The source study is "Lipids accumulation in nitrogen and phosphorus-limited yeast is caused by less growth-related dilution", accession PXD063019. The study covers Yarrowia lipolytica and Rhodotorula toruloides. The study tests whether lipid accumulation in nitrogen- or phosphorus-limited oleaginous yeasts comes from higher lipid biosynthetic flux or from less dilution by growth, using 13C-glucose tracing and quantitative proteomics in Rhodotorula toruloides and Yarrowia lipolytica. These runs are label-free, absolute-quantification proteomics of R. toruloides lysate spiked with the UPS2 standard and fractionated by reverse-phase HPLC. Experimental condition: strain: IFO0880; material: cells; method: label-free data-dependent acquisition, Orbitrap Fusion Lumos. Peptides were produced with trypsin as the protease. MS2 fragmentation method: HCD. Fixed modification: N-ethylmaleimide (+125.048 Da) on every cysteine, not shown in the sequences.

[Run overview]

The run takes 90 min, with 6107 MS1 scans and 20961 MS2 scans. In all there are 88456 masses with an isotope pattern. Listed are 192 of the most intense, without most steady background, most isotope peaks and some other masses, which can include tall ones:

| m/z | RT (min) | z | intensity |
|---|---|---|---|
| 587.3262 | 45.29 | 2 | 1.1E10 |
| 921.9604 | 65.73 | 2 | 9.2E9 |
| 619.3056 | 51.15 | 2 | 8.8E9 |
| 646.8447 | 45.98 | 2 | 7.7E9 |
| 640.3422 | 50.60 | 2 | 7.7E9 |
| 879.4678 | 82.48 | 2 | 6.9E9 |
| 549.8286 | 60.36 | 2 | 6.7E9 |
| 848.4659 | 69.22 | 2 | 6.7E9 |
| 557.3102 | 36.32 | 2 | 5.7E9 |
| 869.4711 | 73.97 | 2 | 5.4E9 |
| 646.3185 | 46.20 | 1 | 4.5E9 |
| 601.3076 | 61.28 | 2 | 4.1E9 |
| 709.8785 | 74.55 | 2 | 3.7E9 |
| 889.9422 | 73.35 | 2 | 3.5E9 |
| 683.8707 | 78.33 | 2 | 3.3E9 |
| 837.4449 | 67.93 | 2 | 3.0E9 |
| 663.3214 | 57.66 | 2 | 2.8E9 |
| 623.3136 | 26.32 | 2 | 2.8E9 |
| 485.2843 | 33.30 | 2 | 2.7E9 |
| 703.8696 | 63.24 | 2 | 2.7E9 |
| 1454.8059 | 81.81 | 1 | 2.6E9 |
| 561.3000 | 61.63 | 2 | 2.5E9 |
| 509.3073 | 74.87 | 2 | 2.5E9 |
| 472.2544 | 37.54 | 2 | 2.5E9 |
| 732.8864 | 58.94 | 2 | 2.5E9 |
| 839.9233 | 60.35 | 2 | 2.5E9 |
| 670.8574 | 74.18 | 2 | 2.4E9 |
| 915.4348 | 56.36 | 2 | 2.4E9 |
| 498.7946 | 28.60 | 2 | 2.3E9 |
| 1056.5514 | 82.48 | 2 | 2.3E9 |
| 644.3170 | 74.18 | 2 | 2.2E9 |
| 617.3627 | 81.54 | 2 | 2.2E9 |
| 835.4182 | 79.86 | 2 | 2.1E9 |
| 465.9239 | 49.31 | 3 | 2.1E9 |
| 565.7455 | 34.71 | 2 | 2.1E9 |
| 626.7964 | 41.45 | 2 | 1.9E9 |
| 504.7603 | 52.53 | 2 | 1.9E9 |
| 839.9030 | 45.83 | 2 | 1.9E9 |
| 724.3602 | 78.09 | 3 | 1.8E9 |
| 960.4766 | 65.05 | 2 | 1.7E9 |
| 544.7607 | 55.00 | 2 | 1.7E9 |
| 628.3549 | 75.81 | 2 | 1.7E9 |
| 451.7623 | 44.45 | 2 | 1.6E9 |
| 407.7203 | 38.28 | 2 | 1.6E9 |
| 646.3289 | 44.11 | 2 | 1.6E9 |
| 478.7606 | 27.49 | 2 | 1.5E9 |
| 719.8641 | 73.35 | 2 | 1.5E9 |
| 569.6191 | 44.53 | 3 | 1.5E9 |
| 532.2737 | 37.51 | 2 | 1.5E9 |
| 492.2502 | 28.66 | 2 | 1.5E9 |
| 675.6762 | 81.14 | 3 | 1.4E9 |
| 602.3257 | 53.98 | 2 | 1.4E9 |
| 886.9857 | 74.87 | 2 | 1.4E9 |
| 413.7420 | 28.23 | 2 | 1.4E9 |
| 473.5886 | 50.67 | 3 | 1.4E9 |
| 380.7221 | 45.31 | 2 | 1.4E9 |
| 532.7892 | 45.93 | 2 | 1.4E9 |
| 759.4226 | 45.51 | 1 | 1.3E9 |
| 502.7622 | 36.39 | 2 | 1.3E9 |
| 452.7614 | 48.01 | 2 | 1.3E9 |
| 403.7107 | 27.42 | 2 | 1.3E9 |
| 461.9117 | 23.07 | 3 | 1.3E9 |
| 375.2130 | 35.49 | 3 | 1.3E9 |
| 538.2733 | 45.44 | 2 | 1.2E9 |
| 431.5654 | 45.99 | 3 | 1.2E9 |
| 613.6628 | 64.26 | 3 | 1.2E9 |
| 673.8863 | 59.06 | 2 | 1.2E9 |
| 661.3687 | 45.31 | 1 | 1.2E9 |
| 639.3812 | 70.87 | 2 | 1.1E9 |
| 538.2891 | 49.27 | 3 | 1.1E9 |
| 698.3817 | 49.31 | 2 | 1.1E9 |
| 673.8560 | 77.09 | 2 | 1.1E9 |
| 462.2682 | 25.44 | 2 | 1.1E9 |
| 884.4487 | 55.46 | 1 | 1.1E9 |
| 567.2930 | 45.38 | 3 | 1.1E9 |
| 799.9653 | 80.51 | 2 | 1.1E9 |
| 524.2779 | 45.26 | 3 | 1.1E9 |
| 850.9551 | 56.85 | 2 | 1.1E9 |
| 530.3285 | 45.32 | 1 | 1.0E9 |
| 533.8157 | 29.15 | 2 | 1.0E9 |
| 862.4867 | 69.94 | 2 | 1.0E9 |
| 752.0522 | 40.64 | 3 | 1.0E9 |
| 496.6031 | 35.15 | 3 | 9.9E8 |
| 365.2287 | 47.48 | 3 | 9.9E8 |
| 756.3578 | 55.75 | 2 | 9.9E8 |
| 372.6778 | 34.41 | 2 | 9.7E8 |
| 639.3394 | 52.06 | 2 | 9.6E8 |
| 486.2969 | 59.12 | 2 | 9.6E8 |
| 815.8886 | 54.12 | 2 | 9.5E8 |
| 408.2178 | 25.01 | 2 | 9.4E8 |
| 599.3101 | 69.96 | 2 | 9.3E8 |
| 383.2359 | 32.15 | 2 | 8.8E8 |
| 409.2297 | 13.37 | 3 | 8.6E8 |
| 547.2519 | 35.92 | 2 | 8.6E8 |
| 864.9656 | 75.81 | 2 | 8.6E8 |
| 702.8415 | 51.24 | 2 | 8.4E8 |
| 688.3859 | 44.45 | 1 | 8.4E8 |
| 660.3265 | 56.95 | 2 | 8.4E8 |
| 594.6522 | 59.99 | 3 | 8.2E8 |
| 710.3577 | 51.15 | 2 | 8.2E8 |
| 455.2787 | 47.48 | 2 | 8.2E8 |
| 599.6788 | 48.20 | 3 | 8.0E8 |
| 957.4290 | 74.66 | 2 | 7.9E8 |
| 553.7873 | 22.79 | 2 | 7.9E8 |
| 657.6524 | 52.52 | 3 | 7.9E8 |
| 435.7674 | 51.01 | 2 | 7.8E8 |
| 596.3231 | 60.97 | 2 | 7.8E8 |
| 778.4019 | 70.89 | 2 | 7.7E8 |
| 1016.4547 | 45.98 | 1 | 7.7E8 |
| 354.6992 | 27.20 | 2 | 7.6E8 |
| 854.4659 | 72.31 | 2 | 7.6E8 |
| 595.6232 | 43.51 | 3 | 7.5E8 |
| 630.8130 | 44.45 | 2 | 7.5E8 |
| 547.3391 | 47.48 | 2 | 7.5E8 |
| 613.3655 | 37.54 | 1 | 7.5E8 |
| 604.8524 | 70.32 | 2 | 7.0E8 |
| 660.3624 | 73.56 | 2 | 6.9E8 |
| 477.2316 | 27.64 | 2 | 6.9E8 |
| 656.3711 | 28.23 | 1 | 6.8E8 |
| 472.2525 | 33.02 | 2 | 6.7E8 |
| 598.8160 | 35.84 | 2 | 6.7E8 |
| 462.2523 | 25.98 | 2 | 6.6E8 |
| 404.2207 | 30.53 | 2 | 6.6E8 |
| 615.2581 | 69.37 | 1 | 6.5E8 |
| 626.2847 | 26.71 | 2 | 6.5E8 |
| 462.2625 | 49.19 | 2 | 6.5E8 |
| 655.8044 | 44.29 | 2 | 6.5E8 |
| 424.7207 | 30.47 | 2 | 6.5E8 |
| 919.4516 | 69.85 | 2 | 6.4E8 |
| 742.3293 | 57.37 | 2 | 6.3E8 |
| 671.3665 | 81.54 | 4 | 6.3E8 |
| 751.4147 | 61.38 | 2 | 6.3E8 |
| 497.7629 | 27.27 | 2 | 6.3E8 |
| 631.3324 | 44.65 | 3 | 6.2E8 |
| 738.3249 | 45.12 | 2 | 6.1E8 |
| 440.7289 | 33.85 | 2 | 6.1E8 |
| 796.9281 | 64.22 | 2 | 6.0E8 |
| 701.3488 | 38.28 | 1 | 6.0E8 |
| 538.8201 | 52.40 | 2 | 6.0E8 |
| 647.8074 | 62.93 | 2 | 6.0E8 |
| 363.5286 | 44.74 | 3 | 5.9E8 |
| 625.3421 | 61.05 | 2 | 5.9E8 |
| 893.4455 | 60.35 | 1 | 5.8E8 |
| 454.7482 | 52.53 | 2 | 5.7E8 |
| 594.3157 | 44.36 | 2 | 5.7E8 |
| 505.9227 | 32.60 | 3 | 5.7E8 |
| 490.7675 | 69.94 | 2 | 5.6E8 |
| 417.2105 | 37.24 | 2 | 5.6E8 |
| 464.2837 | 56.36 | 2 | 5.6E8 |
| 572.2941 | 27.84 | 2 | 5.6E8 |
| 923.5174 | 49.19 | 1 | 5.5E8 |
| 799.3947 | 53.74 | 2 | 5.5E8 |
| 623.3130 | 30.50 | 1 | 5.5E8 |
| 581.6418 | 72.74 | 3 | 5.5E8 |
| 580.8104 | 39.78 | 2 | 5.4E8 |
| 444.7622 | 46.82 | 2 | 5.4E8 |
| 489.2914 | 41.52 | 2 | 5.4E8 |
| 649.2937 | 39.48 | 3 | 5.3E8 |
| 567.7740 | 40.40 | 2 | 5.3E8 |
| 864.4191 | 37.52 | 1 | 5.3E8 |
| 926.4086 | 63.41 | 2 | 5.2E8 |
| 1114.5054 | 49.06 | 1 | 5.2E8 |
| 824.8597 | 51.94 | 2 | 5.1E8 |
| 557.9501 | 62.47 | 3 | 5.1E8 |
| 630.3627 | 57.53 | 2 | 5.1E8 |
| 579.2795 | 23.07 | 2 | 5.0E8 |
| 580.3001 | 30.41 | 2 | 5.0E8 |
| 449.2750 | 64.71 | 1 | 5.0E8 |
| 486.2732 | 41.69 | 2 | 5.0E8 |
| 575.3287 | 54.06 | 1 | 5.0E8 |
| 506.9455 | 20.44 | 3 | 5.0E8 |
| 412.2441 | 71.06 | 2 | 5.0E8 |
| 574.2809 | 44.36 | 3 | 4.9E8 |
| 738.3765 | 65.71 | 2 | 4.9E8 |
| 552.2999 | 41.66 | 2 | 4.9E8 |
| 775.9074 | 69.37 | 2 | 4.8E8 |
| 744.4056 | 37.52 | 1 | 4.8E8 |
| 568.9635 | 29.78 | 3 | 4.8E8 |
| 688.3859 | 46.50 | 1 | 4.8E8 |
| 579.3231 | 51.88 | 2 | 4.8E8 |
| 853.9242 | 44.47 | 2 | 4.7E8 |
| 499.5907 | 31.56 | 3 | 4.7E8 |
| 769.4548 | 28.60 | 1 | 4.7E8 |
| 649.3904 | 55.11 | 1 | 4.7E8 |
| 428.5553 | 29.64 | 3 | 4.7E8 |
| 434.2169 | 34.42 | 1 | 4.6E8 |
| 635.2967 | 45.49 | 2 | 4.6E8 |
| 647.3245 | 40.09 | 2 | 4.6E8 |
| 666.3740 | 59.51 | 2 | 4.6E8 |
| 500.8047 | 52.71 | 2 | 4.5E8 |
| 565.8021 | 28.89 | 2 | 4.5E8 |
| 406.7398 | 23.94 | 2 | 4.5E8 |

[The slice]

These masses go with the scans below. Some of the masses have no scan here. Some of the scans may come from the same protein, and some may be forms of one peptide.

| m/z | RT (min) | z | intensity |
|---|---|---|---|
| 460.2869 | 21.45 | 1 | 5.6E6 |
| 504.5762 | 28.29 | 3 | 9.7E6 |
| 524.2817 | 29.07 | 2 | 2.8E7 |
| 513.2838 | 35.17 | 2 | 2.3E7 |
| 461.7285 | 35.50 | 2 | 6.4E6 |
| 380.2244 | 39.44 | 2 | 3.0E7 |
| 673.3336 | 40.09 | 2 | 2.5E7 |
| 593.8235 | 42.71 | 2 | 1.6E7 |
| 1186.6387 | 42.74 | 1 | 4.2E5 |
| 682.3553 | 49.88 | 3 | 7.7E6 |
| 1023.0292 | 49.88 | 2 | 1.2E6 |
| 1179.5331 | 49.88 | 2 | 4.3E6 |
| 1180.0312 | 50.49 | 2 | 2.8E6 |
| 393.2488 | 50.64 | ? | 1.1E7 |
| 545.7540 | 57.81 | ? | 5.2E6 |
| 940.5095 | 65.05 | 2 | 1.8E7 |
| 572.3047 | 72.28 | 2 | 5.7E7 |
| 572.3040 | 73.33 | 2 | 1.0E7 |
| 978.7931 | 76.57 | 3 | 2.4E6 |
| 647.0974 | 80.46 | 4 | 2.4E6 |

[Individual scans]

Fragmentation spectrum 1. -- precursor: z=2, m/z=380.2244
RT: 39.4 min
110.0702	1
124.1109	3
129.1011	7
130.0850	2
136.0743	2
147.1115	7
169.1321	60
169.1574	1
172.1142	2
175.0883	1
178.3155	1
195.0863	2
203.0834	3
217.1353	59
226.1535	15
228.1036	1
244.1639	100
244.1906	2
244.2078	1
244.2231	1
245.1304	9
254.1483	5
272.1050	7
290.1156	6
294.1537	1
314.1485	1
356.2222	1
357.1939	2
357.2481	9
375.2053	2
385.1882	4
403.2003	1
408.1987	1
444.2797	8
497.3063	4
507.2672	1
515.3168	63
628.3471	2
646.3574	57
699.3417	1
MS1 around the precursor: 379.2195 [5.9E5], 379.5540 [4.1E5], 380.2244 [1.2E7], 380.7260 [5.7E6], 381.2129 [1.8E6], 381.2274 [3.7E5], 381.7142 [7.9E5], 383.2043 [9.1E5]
Matched peaks: y1-H2O+ (129.1011), y1-NH3+ (130.0850), y1+ (147.1115), a2+ (217.1353), y2-H2O+ (226.1535), y2+ (244.1639), b2+ (245.1304), y3+ (357.2481), a4+ (375.2053), b4-H2O+ (385.1882), b4+ (403.2003), y4+ (444.2797), y5-H2O+ (497.3063), y5+ (515.3168)
Match: MLASLPK
Certainty: 0.70
Next best: LMASLPK (0.30)
The order of two neighbouring residues is in doubt.

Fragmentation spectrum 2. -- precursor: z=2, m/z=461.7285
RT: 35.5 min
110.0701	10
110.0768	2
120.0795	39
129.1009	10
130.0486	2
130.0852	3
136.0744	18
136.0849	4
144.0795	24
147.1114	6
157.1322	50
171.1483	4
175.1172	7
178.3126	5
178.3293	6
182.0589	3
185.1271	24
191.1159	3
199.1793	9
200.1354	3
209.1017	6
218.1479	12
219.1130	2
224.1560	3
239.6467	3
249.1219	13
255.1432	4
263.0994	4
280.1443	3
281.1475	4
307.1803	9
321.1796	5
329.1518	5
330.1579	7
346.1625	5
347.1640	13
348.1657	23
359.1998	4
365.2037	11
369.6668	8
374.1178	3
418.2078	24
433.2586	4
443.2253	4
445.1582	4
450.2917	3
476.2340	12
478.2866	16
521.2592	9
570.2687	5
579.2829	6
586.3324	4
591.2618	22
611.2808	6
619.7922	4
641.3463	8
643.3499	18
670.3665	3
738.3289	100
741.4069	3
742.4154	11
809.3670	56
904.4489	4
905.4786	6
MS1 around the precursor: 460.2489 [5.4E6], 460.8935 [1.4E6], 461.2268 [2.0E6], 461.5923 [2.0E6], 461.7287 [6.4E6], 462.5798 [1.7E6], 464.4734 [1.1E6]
Matched peaks: Imm-F (120.0795), y1-H2O+ (129.1009), y1-NH3+ (130.0852), y1+ (147.1114), a2+ (157.1322), b2+ (185.1271), internal-AF-CO (191.1159), y2+ (218.1479), internal-AF (219.1130), internal-FD (263.0994), y6++ (369.6668), internal-DEE (374.1178), internal-DEEA (445.1582), y4+ (476.2340), y5+ (591.2618), y6+ (738.3289), y7+ (809.3670)
Match: LAFDEEAK
Certainty: 0.99

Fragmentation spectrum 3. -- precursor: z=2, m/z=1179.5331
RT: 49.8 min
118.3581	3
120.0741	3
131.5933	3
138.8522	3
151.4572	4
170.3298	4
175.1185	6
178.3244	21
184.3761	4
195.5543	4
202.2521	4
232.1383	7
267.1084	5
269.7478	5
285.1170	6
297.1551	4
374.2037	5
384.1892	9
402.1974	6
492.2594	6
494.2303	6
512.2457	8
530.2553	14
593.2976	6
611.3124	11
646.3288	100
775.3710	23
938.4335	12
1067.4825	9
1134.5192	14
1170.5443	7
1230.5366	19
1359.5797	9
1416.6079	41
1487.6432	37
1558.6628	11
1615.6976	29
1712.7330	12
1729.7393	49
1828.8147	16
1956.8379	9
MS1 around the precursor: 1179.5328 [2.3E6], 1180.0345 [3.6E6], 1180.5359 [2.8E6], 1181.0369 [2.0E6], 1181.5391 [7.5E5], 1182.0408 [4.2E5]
Matched peaks: y1+ (175.1185), y2+ (232.1383), b4-H2O+ (285.1170), a5+ (374.2037), b5-H2O+ (384.1892), b5+ (402.1974), y4+ (492.2594), b7-H2O+ (512.2457), b7+ (530.2553), b8-H2O+ (611.3124), y6+ (646.3288), y7+ (775.3710), y8+ (938.4335), y9+ (1067.4825), y10+ (1230.5366), y11+ (1359.5797), y12+ (1416.6079), y13+ (1487.6432), y14+ (1558.6628), y15+ (1615.6976), b18+ (1712.7330), y16+ (1729.7393), y17+ (1828.8147)
Match: GASSVGAVNGAAGEYEYEPGPYGR
Certainty: 0.90

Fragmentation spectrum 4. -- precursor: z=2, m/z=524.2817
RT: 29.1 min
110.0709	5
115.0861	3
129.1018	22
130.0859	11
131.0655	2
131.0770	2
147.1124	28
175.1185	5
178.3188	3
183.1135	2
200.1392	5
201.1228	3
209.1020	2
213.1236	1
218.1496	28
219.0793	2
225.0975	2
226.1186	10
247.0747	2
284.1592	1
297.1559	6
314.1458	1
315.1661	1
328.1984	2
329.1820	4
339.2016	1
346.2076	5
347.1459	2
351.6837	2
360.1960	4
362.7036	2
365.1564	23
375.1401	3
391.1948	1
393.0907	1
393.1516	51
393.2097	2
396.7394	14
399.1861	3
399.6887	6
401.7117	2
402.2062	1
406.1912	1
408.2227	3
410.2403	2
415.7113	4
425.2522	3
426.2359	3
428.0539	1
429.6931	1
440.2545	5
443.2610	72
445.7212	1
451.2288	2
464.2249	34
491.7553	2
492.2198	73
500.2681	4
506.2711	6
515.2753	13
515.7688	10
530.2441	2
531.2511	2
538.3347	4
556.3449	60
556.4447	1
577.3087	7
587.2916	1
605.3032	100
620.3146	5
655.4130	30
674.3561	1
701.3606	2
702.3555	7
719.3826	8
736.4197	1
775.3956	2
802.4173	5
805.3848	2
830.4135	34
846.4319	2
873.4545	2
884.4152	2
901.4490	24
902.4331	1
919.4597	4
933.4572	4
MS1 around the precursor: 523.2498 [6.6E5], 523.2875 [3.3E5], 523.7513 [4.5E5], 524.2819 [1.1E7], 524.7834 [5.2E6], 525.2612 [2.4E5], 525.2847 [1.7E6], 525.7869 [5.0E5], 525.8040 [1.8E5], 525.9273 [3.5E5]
Matched peaks: Imm-H (110.0709), y1-H2O+ (129.1018), y1-NH3+ (130.0859), y1+ (147.1124), y2-H2O+ (200.1392), y2-NH3+ (201.1228), y2+ (218.1496), internal-SH (225.0975), internal-PQ (226.1186), internal-PQA (297.1559), y3-H2O+ (328.1984), y3-NH3+ (329.1820), internal-LPQ (339.2016), y3+ (346.2076), b7++ (351.6837), a4+ (365.1564), b4-H2O+ (375.1401), b4+ (393.1516), y7++ (396.7394), internal-LPQA (410.2403), b8++ (415.7113), y4-H2O+ (425.2522), y4-NH3+ (426.2359), y8++ (440.2545), y4+ (443.2610), b9++ (451.2288), a5+ (464.2249), b5+ (492.2198), prec-H2O++ (515.2753), prec-NH3++ (515.7688), y5+ (556.3449), a6+ (577.3087), b6-H2O+ (587.2916), b6+ (605.3032), y6+ (655.4130), a7+ (674.3561), b7+ (702.3555), a8+ (802.4173), b8+ (830.4135), a9+ (873.4545), b9+ (901.4490)
Match: [Gln->pyro-Glu]-QGSHVLPQAK
Certainty: 0.99

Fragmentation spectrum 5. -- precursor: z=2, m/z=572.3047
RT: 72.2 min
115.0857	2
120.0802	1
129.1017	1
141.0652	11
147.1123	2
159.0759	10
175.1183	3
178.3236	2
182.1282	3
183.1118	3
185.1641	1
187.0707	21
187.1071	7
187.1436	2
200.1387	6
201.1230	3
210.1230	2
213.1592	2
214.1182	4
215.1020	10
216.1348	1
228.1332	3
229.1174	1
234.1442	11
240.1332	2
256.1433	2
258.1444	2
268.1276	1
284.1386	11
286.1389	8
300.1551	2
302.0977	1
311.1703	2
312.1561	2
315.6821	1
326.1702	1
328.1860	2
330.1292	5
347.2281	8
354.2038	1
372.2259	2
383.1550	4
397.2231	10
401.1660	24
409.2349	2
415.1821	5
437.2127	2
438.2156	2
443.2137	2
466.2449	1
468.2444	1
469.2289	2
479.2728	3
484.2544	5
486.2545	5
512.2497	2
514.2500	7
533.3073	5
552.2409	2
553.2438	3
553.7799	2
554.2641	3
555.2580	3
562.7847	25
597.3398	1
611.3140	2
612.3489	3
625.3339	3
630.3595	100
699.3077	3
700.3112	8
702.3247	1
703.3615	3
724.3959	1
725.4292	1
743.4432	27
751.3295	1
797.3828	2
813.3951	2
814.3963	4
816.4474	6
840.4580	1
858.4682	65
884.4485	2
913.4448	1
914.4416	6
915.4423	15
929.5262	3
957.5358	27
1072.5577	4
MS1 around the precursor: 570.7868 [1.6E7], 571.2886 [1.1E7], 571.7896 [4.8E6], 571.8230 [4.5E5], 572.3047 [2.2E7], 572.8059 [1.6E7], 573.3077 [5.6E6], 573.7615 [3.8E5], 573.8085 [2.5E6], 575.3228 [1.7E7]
Matched peaks: y1-H2O+ (129.1017), y1+ (147.1123), a2+ (159.0759), internal-IS-H2O (183.1118), b2+ (187.0707), internal-DV-CO (187.1071), internal-IS (201.1230), internal-DV (215.1020), y2-H2O+ (216.1348), internal-DI (229.1174), y2+ (234.1442), internal-PW-CO (256.1433), a3+ (258.1444), b3-H2O+ (268.1276), internal-PW (284.1386), b3+ (286.1389), y5++ (315.6821), internal-DIP (326.1702), internal-VDI (328.1860), internal-DVD (330.1292), y3+ (347.2281), y6++ (372.2259), b4-H2O+ (383.1550), internal-IPW (397.2231), b4+ (401.1660), internal-DVDI (443.2137), y8++ (479.2728), internal-PWIS (484.2544), a5+ (486.2545), internal-DIPW (512.2497), b5+ (514.2500), y4+ (533.3073), y5-H2O+ (612.3489), y5+ (630.3595), y6-H2O+ (725.4292), y6+ (743.4432), b7+ (797.3828), y7-H2O+ (840.4580), y7+ (858.4682), y8+ (957.5358), y9+ (1072.5577)
Match: ADVDIPWISK
Certainty: 0.99
Probably mixed in: QVTLFDFDR [z=2] - y1+ (175.1183), b2+ (228.1332), y3+ (437.2127), y4+ (552.2409), y5+ (699.3077), y7+ (913.4448)

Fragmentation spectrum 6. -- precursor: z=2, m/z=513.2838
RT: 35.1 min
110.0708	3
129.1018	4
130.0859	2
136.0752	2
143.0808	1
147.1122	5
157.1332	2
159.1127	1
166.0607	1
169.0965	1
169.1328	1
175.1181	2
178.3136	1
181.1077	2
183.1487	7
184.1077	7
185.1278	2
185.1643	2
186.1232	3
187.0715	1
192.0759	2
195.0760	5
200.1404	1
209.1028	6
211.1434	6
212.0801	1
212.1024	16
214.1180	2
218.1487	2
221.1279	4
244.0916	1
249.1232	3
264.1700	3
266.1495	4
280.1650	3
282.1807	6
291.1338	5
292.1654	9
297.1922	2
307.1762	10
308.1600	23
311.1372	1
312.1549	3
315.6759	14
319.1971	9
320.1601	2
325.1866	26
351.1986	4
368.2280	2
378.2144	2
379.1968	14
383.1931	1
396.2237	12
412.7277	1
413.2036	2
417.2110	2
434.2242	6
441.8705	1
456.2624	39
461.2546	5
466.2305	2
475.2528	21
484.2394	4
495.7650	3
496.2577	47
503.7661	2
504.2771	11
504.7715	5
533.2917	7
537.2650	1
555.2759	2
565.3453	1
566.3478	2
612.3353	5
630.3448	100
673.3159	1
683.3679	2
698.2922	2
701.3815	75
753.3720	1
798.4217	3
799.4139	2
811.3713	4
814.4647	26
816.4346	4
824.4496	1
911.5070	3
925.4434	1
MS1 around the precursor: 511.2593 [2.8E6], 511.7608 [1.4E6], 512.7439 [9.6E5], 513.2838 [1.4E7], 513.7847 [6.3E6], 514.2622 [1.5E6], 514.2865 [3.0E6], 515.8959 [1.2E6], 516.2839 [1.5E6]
Matched peaks: y1-H2O+ (129.1018), y1-NH3+ (130.0859), y1+ (147.1122), internal-LA-CO (157.1332), internal-AP (169.0965), internal-PL-CO (183.1487), a2+ (184.1077), internal-LA (185.1278), b2-NH3+ (195.0760), y2-H2O+ (200.1404), internal-PL (211.1434), b2+ (212.1024), y2+ (218.1487), internal-PLA (282.1807), a3+ (297.1922), b3-H2O+ (307.1762), b3-NH3+ (308.1600), internal-PVD (312.1549), y6++ (315.6759), y3+ (319.1971), b3+ (325.1866), y7++ (351.1986), a4+ (368.2280), b4-H2O+ (378.2144), b4-NH3+ (379.1968), internal-APVD (383.1931), b4+ (396.2237), internal-PVDT (413.2036), y4+ (434.2242), y9++ (456.2624), internal-PVDTA (484.2394), prec-H2O++ (504.2771), prec-NH3++ (504.7715), y5+ (533.2917), y6-H2O+ (612.3353), y6+ (630.3448), y7-H2O+ (683.3679), y7+ (701.3815), y8+ (814.4647)
Match: NPLAPVDTAK
Certainty: 0.99

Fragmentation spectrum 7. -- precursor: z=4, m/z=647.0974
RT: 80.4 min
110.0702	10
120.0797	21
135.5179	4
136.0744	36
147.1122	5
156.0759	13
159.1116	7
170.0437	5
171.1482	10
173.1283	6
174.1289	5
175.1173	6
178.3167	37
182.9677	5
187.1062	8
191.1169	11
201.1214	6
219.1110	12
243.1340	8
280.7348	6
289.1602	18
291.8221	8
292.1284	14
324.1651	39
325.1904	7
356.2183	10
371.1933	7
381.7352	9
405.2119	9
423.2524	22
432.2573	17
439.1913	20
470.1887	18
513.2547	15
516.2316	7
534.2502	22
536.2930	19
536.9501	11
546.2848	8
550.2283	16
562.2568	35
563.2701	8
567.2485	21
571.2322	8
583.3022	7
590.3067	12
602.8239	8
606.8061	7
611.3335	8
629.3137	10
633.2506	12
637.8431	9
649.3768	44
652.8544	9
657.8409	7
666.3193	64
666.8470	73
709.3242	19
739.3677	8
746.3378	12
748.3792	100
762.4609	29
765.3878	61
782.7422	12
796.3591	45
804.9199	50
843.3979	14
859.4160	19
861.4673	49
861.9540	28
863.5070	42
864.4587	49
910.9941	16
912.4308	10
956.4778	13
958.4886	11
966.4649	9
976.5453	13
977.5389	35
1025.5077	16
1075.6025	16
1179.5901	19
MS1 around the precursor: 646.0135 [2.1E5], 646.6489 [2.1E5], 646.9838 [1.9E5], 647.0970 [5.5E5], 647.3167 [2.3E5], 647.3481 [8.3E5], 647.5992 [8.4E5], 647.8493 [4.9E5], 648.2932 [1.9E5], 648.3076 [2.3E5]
Matched peaks: Imm-H (110.0702), Imm-Y (136.0744), y1+ (156.0759), internal-EL (243.1340), internal-QY (292.1284), y3+ (324.1651), b5++ (325.1904), internal-ELI (356.2183), b6++ (381.7352), internal-QYI (405.2119), b7-H2O++ (423.2524), b7++ (432.2573), y4+ (439.1913), internal-PDEQ (470.1887), b4+ (536.2930), b13+++ (536.9501), y5-NH3+ (550.2283), y5+ (567.2485), b10++ (602.8239), internal-PDEQY (633.2506), b5+ (649.3768), b11-H2O++ (657.8409), y6+ (666.3193), b11++ (666.8470), b12-H2O++ (739.3677), internal-PDEQYI (746.3378), b12++ (748.3792), b6+ (762.4609), y7+ (765.3878), b13++ (804.9199), b14++ (861.4673), b7+ (863.5070), y8+ (864.4587), b15++ (910.9941), y9+ (977.5389), b9+ (1075.6025)
Match: RHELIITPDEQYILVVVQDPAH
Certainty: 0.99

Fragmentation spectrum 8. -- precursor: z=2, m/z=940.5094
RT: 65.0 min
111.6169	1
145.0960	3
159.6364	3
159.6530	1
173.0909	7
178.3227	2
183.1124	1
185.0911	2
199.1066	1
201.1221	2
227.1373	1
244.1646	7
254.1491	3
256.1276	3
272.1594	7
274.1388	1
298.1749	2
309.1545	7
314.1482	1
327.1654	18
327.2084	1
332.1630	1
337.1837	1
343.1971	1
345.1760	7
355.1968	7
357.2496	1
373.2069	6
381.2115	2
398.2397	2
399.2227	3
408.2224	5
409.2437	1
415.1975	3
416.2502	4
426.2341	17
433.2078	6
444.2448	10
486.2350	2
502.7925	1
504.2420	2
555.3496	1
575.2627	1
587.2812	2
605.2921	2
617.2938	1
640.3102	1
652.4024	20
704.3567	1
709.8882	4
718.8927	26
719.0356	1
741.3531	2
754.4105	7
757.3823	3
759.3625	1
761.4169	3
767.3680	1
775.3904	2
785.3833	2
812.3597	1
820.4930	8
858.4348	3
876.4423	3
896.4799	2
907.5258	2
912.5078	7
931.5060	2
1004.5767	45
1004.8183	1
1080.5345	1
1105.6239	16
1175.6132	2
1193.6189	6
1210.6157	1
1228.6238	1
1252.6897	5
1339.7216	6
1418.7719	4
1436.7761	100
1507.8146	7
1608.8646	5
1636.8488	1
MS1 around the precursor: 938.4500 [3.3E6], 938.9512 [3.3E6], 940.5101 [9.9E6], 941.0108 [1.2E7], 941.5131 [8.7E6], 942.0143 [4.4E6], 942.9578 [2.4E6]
Matched peaks: a2+ (145.0960), b2+ (173.0909), internal-VT-H2O (183.1124), internal-PS (185.0911), internal-TP (199.1066), internal-VT (201.1221), y2-NH3+ (227.1373), y2+ (244.1646), b3-H2O+ (254.1491), internal-APS (256.1276), b3+ (272.1594), internal-PSF-H2O (314.1482), internal-PSF (332.1630), internal-AVTA (343.1971), b4-H2O+ (355.1968), y3+ (357.2496), b4+ (373.2069), internal-PPTL (409.2437), a5+ (416.2502), b5-H2O+ (426.2341), internal-PSFT (433.2078), b5+ (444.2448), y10++ (502.7925), y5+ (555.3496), internal-PSFTPS (617.2938), y6+ (652.4024), y14-H2O++ (709.8882), y14++ (718.8927), y15++ (754.4105), b8-H2O+ (757.3823), b8+ (775.3904), y8+ (820.4930), b9-H2O+ (858.4348), b9+ (876.4423), y9+ (907.5258), prec-H2O++ (931.5060), y10+ (1004.5767), y11+ (1105.6239), b13-H2O+ (1210.6157), b13+ (1228.6238), y12+ (1252.6897), y13+ (1339.7216), y14-H2O+ (1418.7719), y14+ (1436.7761), y15+ (1507.8146), y16+ (1608.8646), b17+ (1636.8488)
Match: TAVTAPSFTPSPAPPTLPK
Certainty: 0.99

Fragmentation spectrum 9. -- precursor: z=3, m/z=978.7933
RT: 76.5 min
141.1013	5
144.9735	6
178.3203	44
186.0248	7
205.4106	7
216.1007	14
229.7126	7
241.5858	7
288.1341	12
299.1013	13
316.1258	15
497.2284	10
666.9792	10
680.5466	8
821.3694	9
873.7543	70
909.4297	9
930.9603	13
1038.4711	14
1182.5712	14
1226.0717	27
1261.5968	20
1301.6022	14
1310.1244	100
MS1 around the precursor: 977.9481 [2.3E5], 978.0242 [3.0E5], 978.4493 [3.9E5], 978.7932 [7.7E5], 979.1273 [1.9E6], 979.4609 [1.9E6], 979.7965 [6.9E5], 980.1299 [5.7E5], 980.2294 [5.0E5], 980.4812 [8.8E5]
Matched peaks: a2+ (288.1341), b2+ (316.1258), y24+++ (873.7543), y8+ (909.4297), y16++ (930.9603), y9+ (1038.4711), y21++ (1182.5712), y22++ (1226.0717), y23++ (1261.5968), y24-NH3++ (1301.6022), y24++ (1310.1244)
Match: WEPASNGANFPHLYAQLEGENVESFK
Certainty: 0.90

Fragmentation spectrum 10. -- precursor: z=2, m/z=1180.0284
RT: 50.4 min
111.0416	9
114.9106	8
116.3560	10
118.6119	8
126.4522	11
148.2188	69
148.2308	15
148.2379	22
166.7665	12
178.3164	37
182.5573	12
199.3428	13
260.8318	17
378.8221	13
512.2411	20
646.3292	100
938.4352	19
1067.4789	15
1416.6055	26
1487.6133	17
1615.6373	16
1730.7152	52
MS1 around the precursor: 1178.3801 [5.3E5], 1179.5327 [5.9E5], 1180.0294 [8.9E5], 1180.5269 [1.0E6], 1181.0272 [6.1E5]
Matched peaks: b7-H2O+ (512.2411), y6+ (646.3292), y8+ (938.4352), y9+ (1067.4789), y12+ (1416.6055), y16+ (1730.7152)
Match: GSSAVGAVN[Deamidated]GAAGEYEYEPGPYGR
Certainty: 0.60
Next best: other (0.40)

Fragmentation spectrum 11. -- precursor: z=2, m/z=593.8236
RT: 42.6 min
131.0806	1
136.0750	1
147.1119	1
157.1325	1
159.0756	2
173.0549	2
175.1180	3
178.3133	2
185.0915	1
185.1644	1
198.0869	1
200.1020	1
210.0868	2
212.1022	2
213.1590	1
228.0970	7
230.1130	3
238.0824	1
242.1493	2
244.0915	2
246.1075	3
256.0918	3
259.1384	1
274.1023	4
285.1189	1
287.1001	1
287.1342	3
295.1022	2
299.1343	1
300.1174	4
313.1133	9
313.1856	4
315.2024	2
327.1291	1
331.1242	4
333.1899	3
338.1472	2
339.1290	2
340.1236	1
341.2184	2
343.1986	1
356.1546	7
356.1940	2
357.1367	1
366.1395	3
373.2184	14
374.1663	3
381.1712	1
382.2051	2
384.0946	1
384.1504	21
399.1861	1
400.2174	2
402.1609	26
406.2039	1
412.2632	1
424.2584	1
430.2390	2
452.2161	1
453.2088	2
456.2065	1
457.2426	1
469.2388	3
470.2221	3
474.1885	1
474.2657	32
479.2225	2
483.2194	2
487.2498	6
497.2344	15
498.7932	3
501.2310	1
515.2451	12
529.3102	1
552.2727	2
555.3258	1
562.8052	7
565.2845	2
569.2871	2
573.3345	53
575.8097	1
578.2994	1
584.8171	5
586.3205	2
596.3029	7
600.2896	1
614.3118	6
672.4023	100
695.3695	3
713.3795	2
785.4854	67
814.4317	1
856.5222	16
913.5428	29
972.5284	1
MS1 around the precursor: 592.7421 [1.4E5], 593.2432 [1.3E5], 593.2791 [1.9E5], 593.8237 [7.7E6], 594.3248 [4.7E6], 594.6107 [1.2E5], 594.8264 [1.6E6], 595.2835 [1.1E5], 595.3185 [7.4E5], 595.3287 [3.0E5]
Matched peaks: internal-GT-CO (131.0806), internal-GT (159.0756), b2+ (173.0549), y1+ (175.1180), internal-IV-CO (185.1644), internal-TGA-H2O (212.1022), internal-IV (213.1590), internal-TGA (230.1130), internal-GAI (242.1493), a3+ (246.1075), b3-H2O+ (256.0918), y2-NH3+ (259.1384), b3+ (274.1023), internal-GTGA (287.1342), b4-H2O+ (313.1133), b4+ (331.1242), internal-GAIV (341.2184), internal-TGAI (343.1986), y3-NH3+ (356.1940), y3+ (373.2184), a5+ (374.1663), b5-H2O+ (384.1504), b5+ (402.1609), y4-NH3+ (457.2426), y4+ (474.2657), a6+ (487.2498), b6-H2O+ (497.2344), y10-H2O++ (498.7932), b6+ (515.2451), y5-H2O+ (555.3258), y5+ (573.3345), prec-H2O++ (584.8171), a7+ (586.3205), b7-H2O+ (596.3029), b7+ (614.3118), y6+ (672.4023), b8-H2O+ (695.3695), b8+ (713.3795), y7+ (785.4854), b9+ (814.4317), y8+ (856.5222), y9+ (913.5428)
Match: N[Deamidated]GTGAIVVTPTR
Certainty: 0.99

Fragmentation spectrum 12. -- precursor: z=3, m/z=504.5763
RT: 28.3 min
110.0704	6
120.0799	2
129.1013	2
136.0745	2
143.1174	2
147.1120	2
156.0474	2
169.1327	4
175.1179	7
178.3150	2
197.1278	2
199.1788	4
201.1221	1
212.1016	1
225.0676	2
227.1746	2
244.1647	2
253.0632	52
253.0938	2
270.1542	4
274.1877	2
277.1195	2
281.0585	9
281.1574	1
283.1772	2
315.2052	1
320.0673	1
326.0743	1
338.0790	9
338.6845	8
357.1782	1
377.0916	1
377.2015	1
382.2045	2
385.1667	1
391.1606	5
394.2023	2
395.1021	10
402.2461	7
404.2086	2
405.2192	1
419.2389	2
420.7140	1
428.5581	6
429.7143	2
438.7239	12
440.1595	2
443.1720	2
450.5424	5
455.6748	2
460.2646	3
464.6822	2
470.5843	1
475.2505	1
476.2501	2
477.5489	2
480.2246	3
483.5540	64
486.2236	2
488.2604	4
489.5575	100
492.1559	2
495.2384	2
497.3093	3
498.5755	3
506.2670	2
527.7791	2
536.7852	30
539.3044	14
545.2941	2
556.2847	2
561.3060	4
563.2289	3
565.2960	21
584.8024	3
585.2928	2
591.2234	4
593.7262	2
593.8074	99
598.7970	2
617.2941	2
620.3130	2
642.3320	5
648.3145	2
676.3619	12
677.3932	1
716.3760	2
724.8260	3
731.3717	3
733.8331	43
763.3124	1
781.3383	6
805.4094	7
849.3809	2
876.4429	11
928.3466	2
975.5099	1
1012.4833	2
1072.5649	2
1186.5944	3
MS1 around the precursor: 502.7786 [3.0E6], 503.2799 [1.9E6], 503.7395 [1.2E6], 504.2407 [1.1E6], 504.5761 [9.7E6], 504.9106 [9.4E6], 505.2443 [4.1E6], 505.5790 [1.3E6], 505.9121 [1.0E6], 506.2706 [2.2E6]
Matched peaks: Imm-H (110.0704), y1+ (175.1179), internal-PGG (212.1016), y4++ (270.1542), y2+ (274.1877), y5++ (338.6845), y10+++ (377.2015), y6-H2O++ (394.2023), y3+ (402.2461), y12+++ (428.5581), y7-H2O++ (429.7143), y7++ (438.7239), b4+ (440.1595), y8++ (488.2604), prec-H2O+++ (498.5755), y9-H2O++ (527.7791), y9++ (536.7852), y4+ (539.3044), y10-H2O++ (556.2847), y10++ (565.2960), y11-H2O++ (584.8024), y11-NH3++ (585.2928), y11++ (593.8074), y12++ (642.3320), y5+ (676.3619), y6+ (805.4094), y7+ (876.4429), y8+ (975.5099), y9+ (1072.5649), y11+ (1186.5944)
Match: CPGGPVAEHHQVR
Certainty: 0.99

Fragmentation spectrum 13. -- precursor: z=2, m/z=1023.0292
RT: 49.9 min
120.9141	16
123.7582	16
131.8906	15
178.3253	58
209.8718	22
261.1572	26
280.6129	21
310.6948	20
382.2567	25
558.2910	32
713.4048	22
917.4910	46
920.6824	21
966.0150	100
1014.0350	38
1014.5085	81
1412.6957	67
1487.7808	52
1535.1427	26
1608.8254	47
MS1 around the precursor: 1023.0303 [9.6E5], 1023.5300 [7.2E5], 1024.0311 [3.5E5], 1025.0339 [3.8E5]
Matched peaks: y2+ (261.1572), y5+ (558.2910), b7-NH3+ (713.4048), y17++ (917.4910), y18++ (966.0150), prec-H2O++ (1014.0350), y13+ (1412.6957), b14+ (1487.7808), y15+ (1608.8254)
Match: NPPKPVPIADLSEEPAENK
Certainty: 0.90

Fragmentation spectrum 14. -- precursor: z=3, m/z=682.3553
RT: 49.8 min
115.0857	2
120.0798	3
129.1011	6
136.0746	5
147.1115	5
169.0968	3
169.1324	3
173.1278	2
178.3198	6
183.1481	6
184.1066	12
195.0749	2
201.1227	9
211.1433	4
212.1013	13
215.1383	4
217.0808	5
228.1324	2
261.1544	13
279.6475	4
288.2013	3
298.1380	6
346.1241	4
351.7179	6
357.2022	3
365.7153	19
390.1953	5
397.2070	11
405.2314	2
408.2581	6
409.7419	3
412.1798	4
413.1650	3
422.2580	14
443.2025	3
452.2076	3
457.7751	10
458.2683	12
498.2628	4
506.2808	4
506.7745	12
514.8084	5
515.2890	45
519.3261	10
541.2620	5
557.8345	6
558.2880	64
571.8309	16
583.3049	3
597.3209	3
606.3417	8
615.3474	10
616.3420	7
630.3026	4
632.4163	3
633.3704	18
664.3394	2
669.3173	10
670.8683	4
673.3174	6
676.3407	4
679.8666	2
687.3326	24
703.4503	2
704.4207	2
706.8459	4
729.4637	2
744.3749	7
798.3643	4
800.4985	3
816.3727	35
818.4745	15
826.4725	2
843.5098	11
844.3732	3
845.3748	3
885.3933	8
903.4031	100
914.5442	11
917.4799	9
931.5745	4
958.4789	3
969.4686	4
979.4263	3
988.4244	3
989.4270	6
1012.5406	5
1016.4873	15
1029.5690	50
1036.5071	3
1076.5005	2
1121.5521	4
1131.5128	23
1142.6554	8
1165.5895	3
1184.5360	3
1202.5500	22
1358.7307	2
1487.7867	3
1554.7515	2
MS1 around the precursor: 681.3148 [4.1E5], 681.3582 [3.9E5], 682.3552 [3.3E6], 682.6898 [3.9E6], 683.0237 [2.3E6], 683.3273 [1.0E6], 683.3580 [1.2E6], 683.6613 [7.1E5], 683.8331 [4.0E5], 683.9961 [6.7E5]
The same neutral mass as scan 13, in a different charge state and at about the same time. Shared peaks include scan 13's y2+, y5+ and y17++.
Matched peaks: y1-H2O+ (129.1011), y1+ (147.1115), internal-PA (169.0968), internal-LS-CO (173.1278), internal-PI-CO (183.1481), a2+ (184.1066), b2-NH3+ (195.0749), internal-LS (201.1227), internal-PI (211.1433), b2+ (212.1013), internal-SE (217.0808), y2+ (261.1544), y5++ (279.6475), internal-EPA (298.1380), internal-SEE (346.1241), b7-NH3++ (357.2022), b7++ (365.7153), y3+ (390.1953), internal-PIAD (397.2070), internal-PAEN (412.1798), b8++ (422.2580), y8-H2O++ (443.2025), y8++ (452.2076), b9++ (457.7751), b10-H2O++ (506.2808), b10-NH3++ (506.7745), b10++ (515.2890), internal-PPKPV (519.3261), y5-NH3+ (541.2620), y5+ (558.2880), b11++ (571.8309), internal-PIADLS (597.3209), b12-H2O++ (606.3417), b12++ (615.3474), b6-NH3+ (616.3420), internal-PKPVPI (632.4163), b6+ (633.3704), y6-H2O+ (669.3173), b13-H2O++ (670.8683), b13++ (679.8666), y6+ (687.3326), y13++ (706.8459), y7-H2O+ (798.3643), y7+ (816.3727), b8-NH3+ (826.4725), b8+ (843.5098), y8-H2O+ (885.3933), y8+ (903.4031), b9+ (914.5442), y17++ (917.4799), b10-NH3+ (1012.5406), y9+ (1016.4873), b10+ (1029.5690), y10+ (1131.5128), b11+ (1142.6554), y11-H2O+ (1184.5360), y11+ (1202.5500), b13+ (1358.7307)
Match: NPPKPVPIADLSEEPAENK
Certainty: 0.99

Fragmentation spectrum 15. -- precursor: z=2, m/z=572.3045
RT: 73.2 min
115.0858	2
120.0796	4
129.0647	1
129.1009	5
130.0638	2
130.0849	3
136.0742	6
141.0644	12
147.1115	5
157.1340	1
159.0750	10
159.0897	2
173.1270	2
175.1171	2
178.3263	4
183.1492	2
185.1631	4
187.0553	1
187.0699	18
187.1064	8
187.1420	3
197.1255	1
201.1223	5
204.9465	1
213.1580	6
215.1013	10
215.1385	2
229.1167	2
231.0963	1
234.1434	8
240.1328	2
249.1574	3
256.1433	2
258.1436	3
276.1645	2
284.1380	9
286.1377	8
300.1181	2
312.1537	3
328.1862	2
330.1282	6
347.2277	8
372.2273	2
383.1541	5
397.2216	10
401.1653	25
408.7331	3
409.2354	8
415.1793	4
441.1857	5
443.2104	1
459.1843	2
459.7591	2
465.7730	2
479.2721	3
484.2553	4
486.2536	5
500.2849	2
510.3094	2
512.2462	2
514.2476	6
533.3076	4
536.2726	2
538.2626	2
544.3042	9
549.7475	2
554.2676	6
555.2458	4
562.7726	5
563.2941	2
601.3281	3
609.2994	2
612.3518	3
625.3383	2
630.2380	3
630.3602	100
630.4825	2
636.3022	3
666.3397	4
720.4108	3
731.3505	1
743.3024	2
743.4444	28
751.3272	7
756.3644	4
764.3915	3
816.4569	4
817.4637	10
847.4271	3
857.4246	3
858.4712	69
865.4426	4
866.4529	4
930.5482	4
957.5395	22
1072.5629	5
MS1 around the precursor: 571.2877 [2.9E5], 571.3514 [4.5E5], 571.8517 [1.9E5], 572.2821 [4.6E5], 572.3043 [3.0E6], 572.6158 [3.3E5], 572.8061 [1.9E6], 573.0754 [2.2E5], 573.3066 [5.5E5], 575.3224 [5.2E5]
Same precursor as scan 5. Shared peaks include scan 5's y4+, y5+, y6+, y6++, y7+, y8+, y8++ and y9+.
Matched peaks: y1-H2O+ (129.1009), y1-NH3+ (130.0849), y1+ (147.1115), a2+ (159.0750), Imm-W (159.0897), internal-IS-CO (173.1270), b2+ (187.0699), internal-DV-CO (187.1064), internal-IS (201.1223), internal-DV (215.1013), internal-DI (229.1167), y2+ (234.1434), internal-PW-CO (256.1433), a3+ (258.1436), internal-PW (284.1380), b3+ (286.1377), internal-VDI (328.1862), internal-DVD (330.1282), y3+ (347.2277), y6++ (372.2273), b4-H2O+ (383.1541), internal-IPW (397.2216), b4+ (401.1653), internal-DVDI (443.2104), y8++ (479.2721), internal-PWIS (484.2553), a5+ (486.2536), internal-IPWI (510.3094), internal-DIPW (512.2462), b5+ (514.2476), y4+ (533.3076), prec-H2O++ (563.2941), y5-H2O+ (612.3518), y5+ (630.3602), y6+ (743.4444), y7+ (858.4712), y8+ (957.5395), y9+ (1072.5629)
Match: ADVDIPWISK
Certainty: 0.99

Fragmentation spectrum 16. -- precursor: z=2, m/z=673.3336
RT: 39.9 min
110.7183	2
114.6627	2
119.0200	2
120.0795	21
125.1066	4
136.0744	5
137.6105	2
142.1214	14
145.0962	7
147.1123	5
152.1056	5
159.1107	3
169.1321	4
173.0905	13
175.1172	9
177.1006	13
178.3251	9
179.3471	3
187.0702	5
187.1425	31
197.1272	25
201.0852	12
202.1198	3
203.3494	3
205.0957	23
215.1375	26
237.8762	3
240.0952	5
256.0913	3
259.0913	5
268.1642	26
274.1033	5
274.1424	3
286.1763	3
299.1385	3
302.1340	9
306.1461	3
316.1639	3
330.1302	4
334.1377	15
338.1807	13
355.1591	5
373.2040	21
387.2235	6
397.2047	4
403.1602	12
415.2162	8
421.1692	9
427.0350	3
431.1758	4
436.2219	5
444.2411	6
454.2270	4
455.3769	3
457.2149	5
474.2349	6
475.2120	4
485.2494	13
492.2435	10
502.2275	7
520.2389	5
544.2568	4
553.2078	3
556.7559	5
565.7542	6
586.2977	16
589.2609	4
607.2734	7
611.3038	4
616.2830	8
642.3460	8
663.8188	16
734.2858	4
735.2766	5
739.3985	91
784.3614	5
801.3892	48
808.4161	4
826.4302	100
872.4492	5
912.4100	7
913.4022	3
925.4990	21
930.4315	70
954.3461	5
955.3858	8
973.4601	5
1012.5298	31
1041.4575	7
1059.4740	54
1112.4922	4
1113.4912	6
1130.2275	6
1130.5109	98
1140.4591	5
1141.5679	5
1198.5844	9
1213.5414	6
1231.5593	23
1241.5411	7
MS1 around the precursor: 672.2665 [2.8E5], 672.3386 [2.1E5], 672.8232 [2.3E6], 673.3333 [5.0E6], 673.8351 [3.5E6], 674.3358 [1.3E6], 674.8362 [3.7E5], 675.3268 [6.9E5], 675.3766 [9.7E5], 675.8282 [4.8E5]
Matched peaks: Imm-F (120.0795), y1+ (147.1123), a2+ (177.1006), b2+ (205.0957), internal-GES-H2O (256.0913), internal-GES (274.1033), a3+ (306.1461), b3+ (334.1377), y3+ (373.2040), b4-H2O+ (403.1602), b4+ (421.1692), y4+ (444.2411), a5+ (492.2435), b5-H2O+ (502.2275), b5+ (520.2389), b6-H2O+ (589.2609), b6+ (607.2734), y6+ (642.3460), y7+ (739.3985), b8+ (801.3892), y8-H2O+ (808.4161), y8+ (826.4302), y9+ (925.4990), b10+ (973.4601), y10+ (1012.5298), y11+ (1141.5679), y12+ (1198.5844)
Match: FGESVSPPTAPEK
Certainty: 0.99
Probably mixed in: LTAEEQSTFYR [z=2] - y1+ (175.1172), b2+ (215.1375), b3+ (286.1763), y2+ (338.1807), b4+ (415.2162), y3+ (485.2494), b5+ (544.2568), y4+ (586.2977), y7+ (930.4315), y8+ (1059.4740), y9+ (1130.5109), y10+ (1231.5593)

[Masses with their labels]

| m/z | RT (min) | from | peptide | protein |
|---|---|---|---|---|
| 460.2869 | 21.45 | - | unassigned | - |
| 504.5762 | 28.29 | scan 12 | CPGGPVAEHHQVR | Aminomethyltransferase (A0A0K3CBB6) |
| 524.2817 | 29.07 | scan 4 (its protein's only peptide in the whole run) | [Gln->pyro-Glu]-QGSHVLPQAK | HAD-like domain-containing protein (A0A2T0A8A2) (rests on one peptide) |
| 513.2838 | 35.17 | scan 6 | NPLAPVDTAK | Trafficking protein particle complex subunit (A0A0K3CB19) |
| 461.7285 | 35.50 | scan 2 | LAFDEEAK | Trafficking protein particle complex subunit (A0A0K3CB19) |
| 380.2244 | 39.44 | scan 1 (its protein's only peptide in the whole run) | MLASLPK (uncertain) | RHTO0S03e08548g1_1 (A0A061AL85), if the peptide is right (rests on one peptide) |
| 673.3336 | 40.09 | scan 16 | FGESVSPPTAPEK | BY PROTMAP: gi|472582241|gb|EMS19937.1| RanBP1 domain containing protein [Rhodosporidium toruloides NP11] gi|647399656|emb|CDR44554.1| RHTO0S09e06150g1_1 [Rhodosporidium toruloides] (A0A0K3CLA5) |
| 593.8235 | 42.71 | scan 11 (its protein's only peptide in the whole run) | N[Deamidated]GTGAIVVTPTR | ATP-dependent RNA helicase (A0A061AME2) (rests on one peptide) |
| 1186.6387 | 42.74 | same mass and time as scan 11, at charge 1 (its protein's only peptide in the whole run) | N[Deamidated]GTGAIVVTPTR | ATP-dependent RNA helicase (A0A061AME2) (rests on one peptide) |
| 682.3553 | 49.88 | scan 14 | NPPKPVPIADLSEEPAENK | BY PROTMAP: gi|472582241|gb|EMS19937.1| RanBP1 domain containing protein [Rhodosporidium toruloides NP11] gi|647399656|emb|CDR44554.1| RHTO0S09e06150g1_1 [Rhodosporidium toruloides] (A0A0K3CLA5) |
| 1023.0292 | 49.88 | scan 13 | NPPKPVPIADLSEEPAENK | BY PROTMAP: gi|472582241|gb|EMS19937.1| RanBP1 domain containing protein [Rhodosporidium toruloides NP11] gi|647399656|emb|CDR44554.1| RHTO0S09e06150g1_1 [Rhodosporidium toruloides] (A0A0K3CLA5) |
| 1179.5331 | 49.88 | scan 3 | GASSVGAVNGAAGEYEYEPGPYGR | - |
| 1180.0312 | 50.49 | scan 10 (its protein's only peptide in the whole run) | GSSAVGAVN[Deamidated]GAAGEYEYEPGPYGR (uncertain) | RHTO0S01e07140g1_1 (A0A061AM40), if the peptide is right (rests on one peptide) |
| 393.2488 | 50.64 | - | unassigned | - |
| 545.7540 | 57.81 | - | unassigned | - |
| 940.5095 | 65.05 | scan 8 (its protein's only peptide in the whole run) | TAVTAPSFTPSPAPPTLPK | Nuclear export factor (A0A0K3CRS4) (rests on one peptide) |
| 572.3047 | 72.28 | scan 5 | ADVDIPWISK | Aminomethyltransferase (A0A0K3CBB6) |
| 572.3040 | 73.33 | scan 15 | ADVDIPWISK | Aminomethyltransferase (A0A0K3CBB6) |
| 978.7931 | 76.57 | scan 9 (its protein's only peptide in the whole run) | WEPASNGANFPHLYAQLEGENVESFK | DUF952 domain protein (A0A0K3CCK0) (rests on one peptide) |
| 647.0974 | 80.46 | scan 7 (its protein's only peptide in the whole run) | RHELIITPDEQYILVVVQDPAH | Roadblock/LAMTOR2 domain-containing protein (A0A2T0A9J7) (rests on one peptide) |

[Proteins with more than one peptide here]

- Scans 2 and 6: 2 peptides of Trafficking protein particle complex subunit (FGENESH: predicted gene_3.400, A0A0K3CB19). These scans cover residues 91-98 and 173-182 of its 203 residues.
- Scans 5, 12 and 15: 2 peptides of Aminomethyltransferase (FGENESH: predicted gene_3.132, A0A0K3CBB6). These scans cover residues 66-78 and 162-171 of its 431 residues.
- Scans 13, 14 and 16: 2 peptides of BY PROTMAP: gi|472582241|gb|EMS19937.1| RanBP1 domain containing protein [Rhodosporidium toruloides NP11] gi|647399656|emb|CDR44554.1| RHTO0S09e06150g1_1 [Rhodosporidium toruloides] (FGENESH: predicted gene_11.90, A0A0K3CLA5). These scans cover residues 297-315 and 421-433 of its 825 residues.